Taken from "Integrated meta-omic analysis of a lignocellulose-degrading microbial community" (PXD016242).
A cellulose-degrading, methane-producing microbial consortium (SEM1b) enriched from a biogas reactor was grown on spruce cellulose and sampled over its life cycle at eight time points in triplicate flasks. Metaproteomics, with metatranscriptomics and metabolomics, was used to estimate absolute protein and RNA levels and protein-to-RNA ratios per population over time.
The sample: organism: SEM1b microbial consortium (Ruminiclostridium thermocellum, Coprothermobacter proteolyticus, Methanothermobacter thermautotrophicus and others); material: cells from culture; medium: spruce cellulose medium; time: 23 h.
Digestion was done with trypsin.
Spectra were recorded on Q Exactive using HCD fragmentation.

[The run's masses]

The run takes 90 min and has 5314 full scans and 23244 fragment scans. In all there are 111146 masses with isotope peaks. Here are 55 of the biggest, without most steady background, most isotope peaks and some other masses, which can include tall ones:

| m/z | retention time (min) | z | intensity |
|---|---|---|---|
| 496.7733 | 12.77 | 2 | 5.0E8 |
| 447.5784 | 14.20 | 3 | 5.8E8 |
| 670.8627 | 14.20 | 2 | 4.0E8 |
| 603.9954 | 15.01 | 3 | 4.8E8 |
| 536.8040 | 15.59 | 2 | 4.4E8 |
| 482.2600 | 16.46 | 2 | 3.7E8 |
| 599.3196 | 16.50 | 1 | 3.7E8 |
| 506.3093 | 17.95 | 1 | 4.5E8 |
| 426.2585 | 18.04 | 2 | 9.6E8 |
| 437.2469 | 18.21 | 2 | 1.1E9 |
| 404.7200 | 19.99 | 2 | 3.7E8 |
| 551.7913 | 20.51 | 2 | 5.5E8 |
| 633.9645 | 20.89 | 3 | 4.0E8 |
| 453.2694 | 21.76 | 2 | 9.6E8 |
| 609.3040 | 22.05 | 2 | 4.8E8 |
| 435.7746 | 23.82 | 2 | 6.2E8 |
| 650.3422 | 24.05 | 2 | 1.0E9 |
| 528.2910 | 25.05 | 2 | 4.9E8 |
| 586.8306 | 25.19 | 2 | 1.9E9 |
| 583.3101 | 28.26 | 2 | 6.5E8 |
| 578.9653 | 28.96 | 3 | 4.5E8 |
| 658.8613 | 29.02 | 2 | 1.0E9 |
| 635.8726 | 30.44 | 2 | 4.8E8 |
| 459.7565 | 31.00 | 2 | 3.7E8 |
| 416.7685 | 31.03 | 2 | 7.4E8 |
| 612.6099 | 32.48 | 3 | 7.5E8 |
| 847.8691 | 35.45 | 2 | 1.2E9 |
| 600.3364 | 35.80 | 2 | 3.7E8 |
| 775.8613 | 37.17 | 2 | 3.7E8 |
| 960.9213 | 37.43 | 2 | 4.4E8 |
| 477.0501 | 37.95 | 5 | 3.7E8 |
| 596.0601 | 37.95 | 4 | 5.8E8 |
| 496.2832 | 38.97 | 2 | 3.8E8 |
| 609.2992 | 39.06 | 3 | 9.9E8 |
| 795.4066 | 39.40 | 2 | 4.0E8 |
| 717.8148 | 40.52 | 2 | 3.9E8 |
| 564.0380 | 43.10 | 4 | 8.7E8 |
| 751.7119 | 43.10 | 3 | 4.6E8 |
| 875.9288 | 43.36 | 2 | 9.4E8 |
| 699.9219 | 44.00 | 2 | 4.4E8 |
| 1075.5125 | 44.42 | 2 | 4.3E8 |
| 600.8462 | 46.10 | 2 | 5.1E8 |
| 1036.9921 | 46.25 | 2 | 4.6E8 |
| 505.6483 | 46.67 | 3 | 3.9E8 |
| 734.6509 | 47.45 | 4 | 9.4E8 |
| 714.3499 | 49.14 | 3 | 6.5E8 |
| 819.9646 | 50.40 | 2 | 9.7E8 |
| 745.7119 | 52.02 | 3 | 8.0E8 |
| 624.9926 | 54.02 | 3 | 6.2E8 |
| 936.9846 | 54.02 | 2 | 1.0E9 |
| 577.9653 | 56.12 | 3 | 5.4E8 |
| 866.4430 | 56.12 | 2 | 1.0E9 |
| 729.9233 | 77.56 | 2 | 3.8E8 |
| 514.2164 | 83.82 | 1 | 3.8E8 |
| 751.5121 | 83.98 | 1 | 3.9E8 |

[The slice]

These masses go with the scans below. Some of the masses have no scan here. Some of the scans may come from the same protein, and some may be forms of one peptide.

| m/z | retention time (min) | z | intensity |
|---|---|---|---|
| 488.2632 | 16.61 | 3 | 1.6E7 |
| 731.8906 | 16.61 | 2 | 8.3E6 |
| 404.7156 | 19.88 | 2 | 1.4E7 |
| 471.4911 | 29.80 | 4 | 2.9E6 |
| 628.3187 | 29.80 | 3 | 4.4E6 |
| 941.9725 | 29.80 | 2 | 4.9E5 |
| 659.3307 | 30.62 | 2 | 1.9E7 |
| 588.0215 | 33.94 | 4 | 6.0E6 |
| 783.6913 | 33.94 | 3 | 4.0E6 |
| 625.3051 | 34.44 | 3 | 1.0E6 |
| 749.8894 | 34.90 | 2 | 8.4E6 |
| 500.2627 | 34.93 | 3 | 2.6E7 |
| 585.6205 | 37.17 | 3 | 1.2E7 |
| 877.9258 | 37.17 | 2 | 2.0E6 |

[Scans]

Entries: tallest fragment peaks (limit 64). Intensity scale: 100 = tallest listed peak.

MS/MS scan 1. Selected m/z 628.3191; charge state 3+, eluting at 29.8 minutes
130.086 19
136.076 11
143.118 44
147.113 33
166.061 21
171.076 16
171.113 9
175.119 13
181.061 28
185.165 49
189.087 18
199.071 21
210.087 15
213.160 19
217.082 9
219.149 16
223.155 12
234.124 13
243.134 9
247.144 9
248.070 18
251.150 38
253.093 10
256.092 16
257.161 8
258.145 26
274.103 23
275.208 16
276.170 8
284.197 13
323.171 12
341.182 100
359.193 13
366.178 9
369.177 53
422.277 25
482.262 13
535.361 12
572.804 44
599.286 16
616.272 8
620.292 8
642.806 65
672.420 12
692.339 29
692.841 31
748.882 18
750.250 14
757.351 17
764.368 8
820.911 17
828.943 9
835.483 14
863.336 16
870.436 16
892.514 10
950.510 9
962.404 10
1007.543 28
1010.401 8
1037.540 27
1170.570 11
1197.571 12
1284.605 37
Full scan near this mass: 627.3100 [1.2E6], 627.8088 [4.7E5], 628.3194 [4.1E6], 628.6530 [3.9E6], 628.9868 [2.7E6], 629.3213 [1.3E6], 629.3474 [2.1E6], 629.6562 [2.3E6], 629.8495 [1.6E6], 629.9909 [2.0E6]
What each peak is:
147.113,y1 +K
275.208,y2 +K
422.277,y3 +F
535.361,y4 +I
672.420,y5 +H
835.483,y6 +Y
950.510,y7 +D
1037.540,y8 +S
1197.571,y9 +C[+57.0215]
599.286,y9^2
1284.605,y10 +S
642.806,y10^2
692.339,y11^2 +V
748.882,y12^2 +L
217.082,b2 +ES
274.103,b3 +G
130.086,y1-17
199.071,b2-18
256.092,b3-18
369.177,b4-18
482.262,b5-18
189.087,a2
258.145,int. SGI
284.197,int. GIL
136.076,imm(Y)
692.841,y11^2+i
Top hit: ESGILVSC[+57.0215]SDYHIFKK
Match probability: 99%
Protein: Pyruvate carboxyltransferase (Cthe_3157, A3DK73, Acetivibrio thermocellus)

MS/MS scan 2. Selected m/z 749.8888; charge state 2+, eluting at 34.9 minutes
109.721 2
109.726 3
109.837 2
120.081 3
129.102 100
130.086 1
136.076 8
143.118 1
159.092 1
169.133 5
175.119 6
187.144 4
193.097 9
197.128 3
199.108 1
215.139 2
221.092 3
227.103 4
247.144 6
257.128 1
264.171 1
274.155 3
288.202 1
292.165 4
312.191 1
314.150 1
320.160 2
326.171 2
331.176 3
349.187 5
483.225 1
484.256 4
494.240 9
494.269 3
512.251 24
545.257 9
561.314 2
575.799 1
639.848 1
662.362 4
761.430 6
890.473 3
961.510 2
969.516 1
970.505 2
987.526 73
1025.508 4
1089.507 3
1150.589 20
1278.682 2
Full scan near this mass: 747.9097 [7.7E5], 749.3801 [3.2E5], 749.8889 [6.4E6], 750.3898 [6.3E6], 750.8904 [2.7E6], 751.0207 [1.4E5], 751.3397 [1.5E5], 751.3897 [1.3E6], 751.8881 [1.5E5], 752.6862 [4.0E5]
What each peak is:
175.119,y1 +R
288.202,y2 +I
561.314,y4 +SW
662.362,y5 +T
761.430,y6 +V
890.473,y7 +E
987.526,y8 +P
494.269,y8^2
1150.589,y9 +Y
575.799,y9^2
1278.682,y10 +K
639.848,y10^2
221.092,b2 +GY
349.187,b3 +K
512.251,b4 +Y
969.516,y8-18
970.505,y8-17
331.176,b3-18
494.240,b4-18
193.097,a2
484.256,a4
199.108,int. PE-28
227.103,int. PE
264.171,int. YK-28
292.165,int. YK
326.171,int. PEV
136.076,imm(Y)
159.092,imm(W)
Top hit: GYKYPEVTSWIR
Match probability: 99%
Protein: Pyruvate carboxyltransferase (Cthe_3157, A3DK73, Acetivibrio thermocellus)

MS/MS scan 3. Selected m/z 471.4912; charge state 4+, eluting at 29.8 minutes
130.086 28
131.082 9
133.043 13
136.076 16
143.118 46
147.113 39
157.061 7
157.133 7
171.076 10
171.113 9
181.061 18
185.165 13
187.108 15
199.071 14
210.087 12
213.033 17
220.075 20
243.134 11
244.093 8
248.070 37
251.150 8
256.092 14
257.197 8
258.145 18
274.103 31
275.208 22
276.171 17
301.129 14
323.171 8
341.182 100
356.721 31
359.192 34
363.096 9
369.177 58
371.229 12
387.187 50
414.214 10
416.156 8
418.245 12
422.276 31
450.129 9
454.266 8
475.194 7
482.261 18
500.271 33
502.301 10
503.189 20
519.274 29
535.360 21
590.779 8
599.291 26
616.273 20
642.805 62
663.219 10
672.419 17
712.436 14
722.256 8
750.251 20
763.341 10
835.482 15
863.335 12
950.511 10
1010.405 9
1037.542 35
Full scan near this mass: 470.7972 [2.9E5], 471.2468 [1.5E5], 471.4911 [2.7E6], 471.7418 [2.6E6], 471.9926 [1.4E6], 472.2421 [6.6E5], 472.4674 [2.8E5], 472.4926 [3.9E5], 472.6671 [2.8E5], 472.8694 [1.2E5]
Same neutral mass as scan 1, at another charge and at about the same time. Shared peaks include scan 1's y3, y4, y5, y6, y7, y8, y9^2 and y10^2.
What each peak is:
147.113,y1 +K
275.208,y2 +K
422.276,y3 +F
535.360,y4 +I
672.419,y5 +H
835.482,y6 +Y
418.245,y6^2
950.511,y7 +D
1037.542,y8 +S
519.274,y8^2
599.291,y9^2 +C[+57.0215]
642.805,y10^2 +S
274.103,b3 +ESG
387.187,b4 +I
500.271,b5 +L
130.086,y1-17
257.197,y2-18
590.779,y9-17^2
199.071,b2-18
256.092,b3-18
369.177,b4-18
482.261,b5-18
359.192,a4
143.118,int. GI-28
171.113,int. GI
187.108,int. VS
220.075,int. SC[+57.0215]-28
248.070,int. SC[+57.0215]
251.150,int. HI
258.145,int. SGI
276.171,int. FK
301.129,int. YH
363.096,int. C[+57.0215]SD
371.229,int. SGIL
414.214,int. YHI
416.156,int. DYH
450.129,int. SC[+57.0215]SD
503.189,int. SDYH
133.043,imm(C(cam))
136.076,imm(Y)
Top hit: ESGILVSC[+57.0215]SDYHIFKK
Match probability: 99%
Protein: Pyruvate carboxyltransferase (Cthe_3157, A3DK73, Acetivibrio thermocellus)

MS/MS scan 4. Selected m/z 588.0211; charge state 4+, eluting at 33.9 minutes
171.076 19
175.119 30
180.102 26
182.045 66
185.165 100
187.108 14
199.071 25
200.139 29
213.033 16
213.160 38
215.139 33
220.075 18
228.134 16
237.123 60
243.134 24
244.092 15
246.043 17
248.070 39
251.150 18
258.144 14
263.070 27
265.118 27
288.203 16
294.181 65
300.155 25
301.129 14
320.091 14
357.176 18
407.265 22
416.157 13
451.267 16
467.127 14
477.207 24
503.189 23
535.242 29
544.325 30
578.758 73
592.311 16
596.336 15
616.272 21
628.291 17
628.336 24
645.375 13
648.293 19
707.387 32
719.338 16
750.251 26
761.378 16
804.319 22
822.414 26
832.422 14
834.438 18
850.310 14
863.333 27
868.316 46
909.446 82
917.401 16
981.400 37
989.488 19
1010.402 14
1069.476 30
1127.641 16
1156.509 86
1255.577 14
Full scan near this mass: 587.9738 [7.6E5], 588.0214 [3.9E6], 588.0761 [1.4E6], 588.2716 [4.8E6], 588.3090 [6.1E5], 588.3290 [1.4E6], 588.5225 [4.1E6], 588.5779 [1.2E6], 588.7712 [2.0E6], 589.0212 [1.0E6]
What each peak is:
294.181,y2 +FK
407.265,y3 +I
544.325,y4 +H
707.387,y5 +Y
822.414,y6 +D
909.446,y7 +S
1069.476,y8 +C[+57.0215]
535.242,y8^2
1156.509,y9 +S
578.758,y9^2
1255.577,y10 +V
628.291,y10^2
263.070,b2 +DM[+15.9949]
320.091,b3 +G
467.127,b4 +M[+15.9949]
868.316,b8
981.400,b9 +I
761.378,y13-17^2
199.071,b2-64
804.319,b8-64
850.310,b8-18
917.401,b9-64
258.144,int. SGI
416.157,int. DYH
503.189,int. SDYH
Top hit: DM[+15.9949]GM[+15.9949]KESGILVSC[+57.0215]SDYHIFK
Match probability: 99%
Protein: Pyruvate carboxyltransferase (Cthe_3157, A3DK73, Acetivibrio thermocellus)

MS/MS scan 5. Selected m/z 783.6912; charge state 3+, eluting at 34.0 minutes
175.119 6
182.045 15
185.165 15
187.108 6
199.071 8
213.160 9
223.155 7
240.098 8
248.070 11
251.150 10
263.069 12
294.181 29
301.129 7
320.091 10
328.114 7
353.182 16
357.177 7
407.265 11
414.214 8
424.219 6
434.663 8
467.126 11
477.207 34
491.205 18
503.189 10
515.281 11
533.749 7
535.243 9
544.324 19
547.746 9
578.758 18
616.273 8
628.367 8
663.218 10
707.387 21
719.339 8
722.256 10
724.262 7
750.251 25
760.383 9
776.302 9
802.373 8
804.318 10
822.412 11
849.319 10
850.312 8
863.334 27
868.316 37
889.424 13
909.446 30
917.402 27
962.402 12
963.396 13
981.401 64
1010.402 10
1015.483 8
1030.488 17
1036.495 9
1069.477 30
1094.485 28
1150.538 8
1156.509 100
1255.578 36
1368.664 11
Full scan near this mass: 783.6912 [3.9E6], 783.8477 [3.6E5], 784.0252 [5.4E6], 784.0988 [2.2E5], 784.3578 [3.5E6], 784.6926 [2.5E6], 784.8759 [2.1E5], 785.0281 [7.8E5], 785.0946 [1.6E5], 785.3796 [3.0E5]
Same neutral mass as scan 4, in a different charge state and at about the same time. Shared peaks include scan 4's y5, y6, y7, y8, y8^2, y9, y9^2 and y10.
What each peak is:
294.181,y2 +FK
407.265,y3 +I
544.324,y4 +H
707.387,y5 +Y
822.412,y6 +D
909.446,y7 +S
1069.477,y8 +C[+57.0215]
535.243,y8^2
1156.509,y9 +S
578.758,y9^2
1255.578,y10 +V
1368.664,y11 +L
1015.483,y17^2
263.069,b2 +DM[+15.9949]
320.091,b3 +G
467.126,b4 +M[+15.9949]
724.262,b6 +KE
868.316,b8 +SG
434.663,b8^2
981.401,b9 +I
491.205,b9^2
1094.485,b10 +L
547.746,b10^2
199.071,b2-64
804.318,b8-64
850.312,b8-18
917.402,b9-64
963.396,b9-18
1030.488,b10-64
185.165,int. LV-28
187.108,int. VS
213.160,int. LV
223.155,int. HI-28
248.070,int. SC[+57.0215]
251.150,int. HI
301.129,int. YH
414.214,int. YHI
503.189,int. SDYH
Top hit: DM[+15.9949]GM[+15.9949]KESGILVSC[+57.0215]SDYHIFK
Match probability: 99%
Protein: Pyruvate carboxyltransferase (Cthe_3157, A3DK73, Acetivibrio thermocellus)

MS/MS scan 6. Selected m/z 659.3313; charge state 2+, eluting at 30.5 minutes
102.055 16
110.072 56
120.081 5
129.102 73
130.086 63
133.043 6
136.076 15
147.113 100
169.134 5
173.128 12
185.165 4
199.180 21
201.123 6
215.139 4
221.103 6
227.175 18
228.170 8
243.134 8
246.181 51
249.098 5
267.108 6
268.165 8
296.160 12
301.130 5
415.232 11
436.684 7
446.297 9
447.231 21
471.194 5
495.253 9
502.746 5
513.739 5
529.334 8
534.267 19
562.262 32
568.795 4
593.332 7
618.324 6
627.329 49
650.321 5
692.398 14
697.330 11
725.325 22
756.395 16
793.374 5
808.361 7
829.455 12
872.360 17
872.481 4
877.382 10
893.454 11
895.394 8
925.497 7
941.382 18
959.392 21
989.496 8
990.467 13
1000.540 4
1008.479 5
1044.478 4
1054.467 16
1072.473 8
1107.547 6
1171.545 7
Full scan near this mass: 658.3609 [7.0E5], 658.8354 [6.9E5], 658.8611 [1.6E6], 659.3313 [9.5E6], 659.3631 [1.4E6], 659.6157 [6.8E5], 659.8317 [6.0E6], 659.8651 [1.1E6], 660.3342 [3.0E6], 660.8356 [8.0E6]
What each peak is:
147.113,y1 +K
246.181,y2 +V
446.297,y4 +SI
593.332,y5 +M[+15.9949]
756.395,y6 +Y
893.454,y7 +H
447.231,y7^2
296.160,b3 +[-17.0265]-QAL
562.262,b5 +EH
725.325,b6 +Y
872.360,b7 +M[+15.9949]
436.684,b7^2
959.392,b8 +S
1072.473,b9 +I
1171.545,b10 +V
129.102,y1-18
130.086,y1-17
228.170,y2-18
529.334,y5-64
692.398,y6-64
829.455,y7-64
415.232,y7-64^2
502.746,y8-18^2
808.361,b7-64
895.394,b8-64
941.382,b8-18
471.194,b8-18^2
1008.479,b9-64
1054.467,b9-18
1107.547,b10-64
268.165,a3
534.267,a5
697.330,a6
1044.478,a9
627.329,parent-64^2
650.321,parent-18^2
173.128,int. SI-28
201.123,int. SI
215.139,int. LE-28
243.134,int. LE
249.098,int. EH-18
267.108,int. EH
301.130,int. HY
102.055,imm(E)
110.072,imm(H)
136.076,imm(Y)
Top hit: [-17.0265]-QALEHYM[+15.9949]SIVK
Match probability: 99%
Protein: Pyruvate carboxyltransferase (Cthe_3157, A3DK73, Acetivibrio thermocellus)

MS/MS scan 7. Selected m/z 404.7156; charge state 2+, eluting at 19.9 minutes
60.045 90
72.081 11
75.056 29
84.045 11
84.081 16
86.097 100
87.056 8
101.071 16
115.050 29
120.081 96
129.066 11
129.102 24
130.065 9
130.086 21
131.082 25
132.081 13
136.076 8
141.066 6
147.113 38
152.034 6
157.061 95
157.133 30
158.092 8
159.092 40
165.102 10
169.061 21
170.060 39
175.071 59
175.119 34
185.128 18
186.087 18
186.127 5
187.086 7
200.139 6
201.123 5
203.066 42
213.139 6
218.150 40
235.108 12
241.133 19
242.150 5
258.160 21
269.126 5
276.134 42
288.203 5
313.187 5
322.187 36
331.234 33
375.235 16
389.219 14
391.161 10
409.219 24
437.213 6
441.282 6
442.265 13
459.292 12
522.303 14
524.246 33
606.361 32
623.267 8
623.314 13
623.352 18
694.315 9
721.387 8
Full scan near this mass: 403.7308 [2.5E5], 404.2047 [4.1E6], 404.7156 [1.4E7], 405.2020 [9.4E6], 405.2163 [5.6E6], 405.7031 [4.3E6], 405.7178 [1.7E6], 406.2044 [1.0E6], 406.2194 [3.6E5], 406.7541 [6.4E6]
What each peak is:
147.113,y1 +K
218.150,y2 +A
331.234,y3 +L
459.292,y4 +Q
606.361,y5 +F
721.387,y6 +D
203.066,b2 +SD
129.102,y1-18
130.086,y1-17
200.139,y2-18
201.123,y2-17
441.282,y4-18
442.265,y4-17
60.045,a1
175.071,a2
157.133,int. LA-28
185.128,int. LA
242.150,int. QL
276.134,int. FQ
313.187,int. QLA
389.219,int. FQL
391.161,int. DFQ
84.045,imm(Q-17)
84.081,imm(K-17)
86.097,imm(L/I)
101.071,imm(Q)
120.081,imm(F)
Top hit: SDFQLAK
Match probability: 99%
Protein: Pyruvate carboxyltransferase (Cthe_3157, A3DK73, Acetivibrio thermocellus)

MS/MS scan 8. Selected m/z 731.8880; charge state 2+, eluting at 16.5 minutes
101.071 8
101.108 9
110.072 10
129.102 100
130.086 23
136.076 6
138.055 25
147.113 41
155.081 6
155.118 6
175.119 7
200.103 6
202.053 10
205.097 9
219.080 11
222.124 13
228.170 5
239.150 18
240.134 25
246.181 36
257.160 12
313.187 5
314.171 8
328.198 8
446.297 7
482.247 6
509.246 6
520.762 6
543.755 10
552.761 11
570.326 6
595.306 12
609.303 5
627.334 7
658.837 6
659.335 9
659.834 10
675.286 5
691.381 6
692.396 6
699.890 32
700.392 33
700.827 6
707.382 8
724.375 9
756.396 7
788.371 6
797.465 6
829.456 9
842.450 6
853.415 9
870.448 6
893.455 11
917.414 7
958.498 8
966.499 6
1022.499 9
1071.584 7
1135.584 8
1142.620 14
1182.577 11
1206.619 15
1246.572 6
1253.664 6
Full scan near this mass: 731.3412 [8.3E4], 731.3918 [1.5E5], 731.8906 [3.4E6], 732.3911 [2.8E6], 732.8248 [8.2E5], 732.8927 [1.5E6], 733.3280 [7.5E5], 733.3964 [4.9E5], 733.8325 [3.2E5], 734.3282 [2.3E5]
Against scan 6, the neutral mass is about 145.11 Da heavier. Recurring here: that scan's y1, y2, y4, y6 and y7. Moved by the same mass, divided by the ion's charge: scan 6's b5 to 707.382 (b6 here), b6 to 870.448 (b7 here), b7^2 to 509.246 (b8^2 here).
What each peak is:
147.113,y1 +K
246.181,y2 +V
446.297,y4 +SI
756.396,y6 +YM[+15.9949]
893.455,y7 +H
1022.499,y8 +E
1135.584,y9 +L
1206.619,y10 +A
257.160,b2 +KQ
328.198,b3 +A
570.326,b5 +LE
707.382,b6 +H
870.448,b7 +Y
509.246,b8^2 +M[+15.9949]
552.761,b9^2 +S
609.303,b10^2 +I
658.837,b11^2 +V
129.102,y1-18
130.086,y1-17
228.170,y2-18
692.396,y6-64
829.456,y7-64
958.498,y8-64
1071.584,y9-64
1142.620,y10-64
595.306,y10-17^2
659.335,y11-17^2
239.150,b2-18
240.134,b2-17
853.415,b7-17
543.755,b9-18^2
101.108,a1
842.450,a7
699.890,parent-64^2
200.103,int. QA
313.187,int. QAL
314.171,int. ALE
101.071,imm(Q)
110.072,imm(H)
136.076,imm(Y)
659.834,y11-17^2+i
700.392,parent-64^2+i
Top hit: KQALEHYM[+15.9949]SIVK
Match probability: 99%
Protein: Pyruvate carboxyltransferase (Cthe_3157, A3DK73, Acetivibrio thermocellus)

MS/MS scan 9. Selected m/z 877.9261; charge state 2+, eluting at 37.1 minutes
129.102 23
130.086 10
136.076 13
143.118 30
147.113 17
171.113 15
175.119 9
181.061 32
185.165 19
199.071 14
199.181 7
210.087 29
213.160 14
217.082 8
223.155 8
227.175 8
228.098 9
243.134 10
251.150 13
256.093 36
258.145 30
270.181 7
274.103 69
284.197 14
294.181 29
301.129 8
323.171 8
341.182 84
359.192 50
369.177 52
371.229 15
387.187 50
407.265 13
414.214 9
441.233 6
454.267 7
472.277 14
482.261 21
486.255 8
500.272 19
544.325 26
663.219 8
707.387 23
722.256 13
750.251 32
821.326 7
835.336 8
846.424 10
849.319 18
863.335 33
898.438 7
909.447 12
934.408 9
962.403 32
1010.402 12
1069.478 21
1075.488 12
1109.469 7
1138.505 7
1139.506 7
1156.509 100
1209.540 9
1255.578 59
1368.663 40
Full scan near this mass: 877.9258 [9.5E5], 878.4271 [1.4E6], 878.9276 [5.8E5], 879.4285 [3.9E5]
Compared with scan 1, this peptide measures about 128.10 Da lighter. The peaks in common include that scan's b2, b3 and y1. Moved by the same mass: that scan's y3 to 294.181 (y2 here), y4 to 407.265 (y3 here), y5 to 544.325 (y4 here), y6 to 707.387 (y5 here), y8 to 909.447 (y7 here).
What each peak is:
147.113,y1 +K
294.181,y2 +F
407.265,y3 +I
544.325,y4 +H
707.387,y5 +Y
909.447,y7 +SD
1069.478,y8 +C[+57.0215]
1156.509,y9 +S
1255.578,y10 +V
1368.663,y11 +L
217.082,b2 +ES
274.103,b3 +G
387.187,b4 +I
500.272,b5 +L
129.102,y1-18
130.086,y1-17
1138.505,y9-18
199.071,b2-18
256.093,b3-18
369.177,b4-18
482.261,b5-18
359.192,a4
472.277,a5
143.118,int. GI-28
171.113,int. GI
185.165,int. LV-28
199.181,int. IL-28
213.160,int. LV
223.155,int. HI-28
227.175,int. IL
251.150,int. HI
258.145,int. SGI
284.197,int. GIL
301.129,int. YH
371.229,int. SGIL
414.214,int. YHI
136.076,imm(Y)
1139.506,y9-18+i
Top hit: ESGILVSC[+57.0215]SDYHIFK
Match probability: 99%
Protein: Pyruvate carboxyltransferase (Cthe_3157, A3DK73, Acetivibrio thermocellus)

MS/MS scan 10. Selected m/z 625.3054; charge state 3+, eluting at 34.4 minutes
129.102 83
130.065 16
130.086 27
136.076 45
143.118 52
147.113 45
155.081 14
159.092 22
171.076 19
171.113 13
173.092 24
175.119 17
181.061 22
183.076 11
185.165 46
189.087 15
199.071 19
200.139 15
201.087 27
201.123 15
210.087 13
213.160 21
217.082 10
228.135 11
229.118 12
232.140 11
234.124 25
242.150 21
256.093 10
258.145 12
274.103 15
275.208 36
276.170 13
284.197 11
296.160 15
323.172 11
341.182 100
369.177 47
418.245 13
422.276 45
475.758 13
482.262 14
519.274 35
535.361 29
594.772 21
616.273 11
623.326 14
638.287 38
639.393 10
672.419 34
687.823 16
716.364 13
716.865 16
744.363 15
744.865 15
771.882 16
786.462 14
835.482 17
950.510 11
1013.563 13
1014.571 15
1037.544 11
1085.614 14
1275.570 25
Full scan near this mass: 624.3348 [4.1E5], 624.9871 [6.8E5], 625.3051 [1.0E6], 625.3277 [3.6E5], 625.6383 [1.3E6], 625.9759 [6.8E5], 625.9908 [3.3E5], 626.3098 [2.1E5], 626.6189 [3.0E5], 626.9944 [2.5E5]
Relative to scan 1, this peptide measures about 9.04 Da lighter. Shared peaks include that scan's y1, y2, y3, y4, y5, y6, y7 and y8. Shifted by that mass, divided by the ion's charge: that scan's y9^2 to 594.772, y10 to 1275.570, y10^2 to 638.287, y11^2 to 687.823, y12^2 to 744.363.
What each peak is:
147.113,y1 +K
275.208,y2 +K
422.276,y3 +F
535.361,y4 +I
672.419,y5 +H
835.482,y6 +Y
418.245,y6^2
950.510,y7 +D
475.758,y7^2
1037.544,y8 +S
519.274,y8^2
594.772,y9^2 +C[+47.9847]
1275.570,y10 +S
638.287,y10^2
687.823,y11^2 +V
744.363,y12^2 +L
217.082,b2 +ES
274.103,b3 +G
129.102,y1-18
130.086,y1-17
199.071,b2-18
256.093,b3-18
369.177,b4-18
482.262,b5-18
189.087,a2
143.118,int. GI-28
171.113,int. GI
185.165,int. LV-28
213.160,int. LV
258.145,int. SGI
276.170,int. FK
284.197,int. GIL
136.076,imm(Y)
744.865,y12^2+i
Top hit: ESGILVSC[+47.9847]SDYHIFKK
Match probability: 90%
Protein: Pyruvate carboxyltransferase (Cthe_3157, A3DK73, Acetivibrio thermocellus)

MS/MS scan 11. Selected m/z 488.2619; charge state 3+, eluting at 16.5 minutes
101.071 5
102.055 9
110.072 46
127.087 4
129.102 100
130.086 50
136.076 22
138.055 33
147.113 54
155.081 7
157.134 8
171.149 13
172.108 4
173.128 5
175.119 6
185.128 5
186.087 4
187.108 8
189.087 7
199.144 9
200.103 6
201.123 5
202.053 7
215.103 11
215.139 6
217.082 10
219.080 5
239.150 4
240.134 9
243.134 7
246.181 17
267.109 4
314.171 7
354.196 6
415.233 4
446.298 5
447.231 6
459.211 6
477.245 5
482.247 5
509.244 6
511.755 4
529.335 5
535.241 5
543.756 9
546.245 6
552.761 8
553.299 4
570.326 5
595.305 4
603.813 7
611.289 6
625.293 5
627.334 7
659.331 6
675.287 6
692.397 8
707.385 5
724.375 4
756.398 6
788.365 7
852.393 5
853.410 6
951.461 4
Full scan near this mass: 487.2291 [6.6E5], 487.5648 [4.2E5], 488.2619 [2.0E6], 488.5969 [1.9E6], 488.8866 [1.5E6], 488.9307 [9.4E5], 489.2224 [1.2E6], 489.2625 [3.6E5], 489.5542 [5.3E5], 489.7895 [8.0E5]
Same neutral mass as scan 8, at another charge and at about the same time. Recurring here: scan 8's b5, b6, b8^2, b9^2, y1, y2, y4 and y6.
What each peak is:
147.113,y1 +K
246.181,y2 +V
446.298,y4 +SI
756.398,y6 +YM[+15.9949]
447.231,y7^2 +H
511.755,y8^2 +E
603.813,y10^2 +AL
570.326,b5
707.385,b6 +H
354.196,b6^2
509.244,b8^2 +YM[+15.9949]
552.761,b9^2 +S
129.102,y1-18
130.086,y1-17
215.139,y4-17^2
529.335,y5-64
692.397,y6-64
415.233,y7-64^2
595.305,y10-17^2
659.331,y11-17^2
239.150,b2-18
240.134,b2-17
553.299,b5-17
543.756,b9-18^2
157.134,int. AL-28
172.108,int. QA-28
173.128,int. SI-28
185.128,int. AL
200.103,int. QA
201.123,int. SI
243.134,int. LE
267.109,int. EH
314.171,int. ALE
101.071,imm(Q)
102.055,imm(E)
110.072,imm(H)
136.076,imm(Y)
Top hit: KQALEHYM[+15.9949]SIVK
Match probability: 99%
Protein: Pyruvate carboxyltransferase (Cthe_3157, A3DK73, Acetivibrio thermocellus)

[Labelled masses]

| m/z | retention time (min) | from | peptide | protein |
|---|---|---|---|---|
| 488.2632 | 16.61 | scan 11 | KQALEHYM[+15.9949]SIVK | Pyruvate carboxyltransferase (A3DK73) |
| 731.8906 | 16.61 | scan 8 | KQALEHYM[+15.9949]SIVK | Pyruvate carboxyltransferase (A3DK73) |
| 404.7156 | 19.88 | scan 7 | SDFQLAK | Pyruvate carboxyltransferase (A3DK73) |
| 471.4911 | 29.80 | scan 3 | ESGILVSC[+57.0215]SDYHIFKK | Pyruvate carboxyltransferase (A3DK73) |
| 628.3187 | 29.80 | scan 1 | ESGILVSC[+57.0215]SDYHIFKK | Pyruvate carboxyltransferase (A3DK73) |
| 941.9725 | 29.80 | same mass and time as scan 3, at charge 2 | ESGILVSC[+57.0215]SDYHIFKK | Pyruvate carboxyltransferase (A3DK73) |
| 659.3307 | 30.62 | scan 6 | [-17.0265]-QALEHYM[+15.9949]SIVK | Pyruvate carboxyltransferase (A3DK73) |
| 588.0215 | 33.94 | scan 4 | DM[+15.9949]GM[+15.9949]KESGILVSC[+57.0215]SDYHIFK | Pyruvate carboxyltransferase (A3DK73) |
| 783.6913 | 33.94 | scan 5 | DM[+15.9949]GM[+15.9949]KESGILVSC[+57.0215]SDYHIFK | Pyruvate carboxyltransferase (A3DK73) |
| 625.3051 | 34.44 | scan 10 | ESGILVSC[+47.9847]SDYHIFKK | Pyruvate carboxyltransferase (A3DK73) |
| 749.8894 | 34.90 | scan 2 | GYKYPEVTSWIR | Pyruvate carboxyltransferase (A3DK73) |
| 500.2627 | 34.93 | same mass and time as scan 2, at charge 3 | GYKYPEVTSWIR | Pyruvate carboxyltransferase (A3DK73) |
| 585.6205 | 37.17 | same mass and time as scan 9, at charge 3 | ESGILVSC[+57.0215]SDYHIFK | Pyruvate carboxyltransferase (A3DK73) |
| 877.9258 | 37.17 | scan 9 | ESGILVSC[+57.0215]SDYHIFK | Pyruvate carboxyltransferase (A3DK73) |

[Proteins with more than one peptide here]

- Scans 1, 2, 3, 4, 5, 6, 7, 8, 9, 10 and 11: 7 peptides of Pyruvate carboxyltransferase (Cthe_3157, A3DK73, Acetivibrio thermocellus). These scans cover residues 118-129, 133-160 and 166-177 of its 459 residues.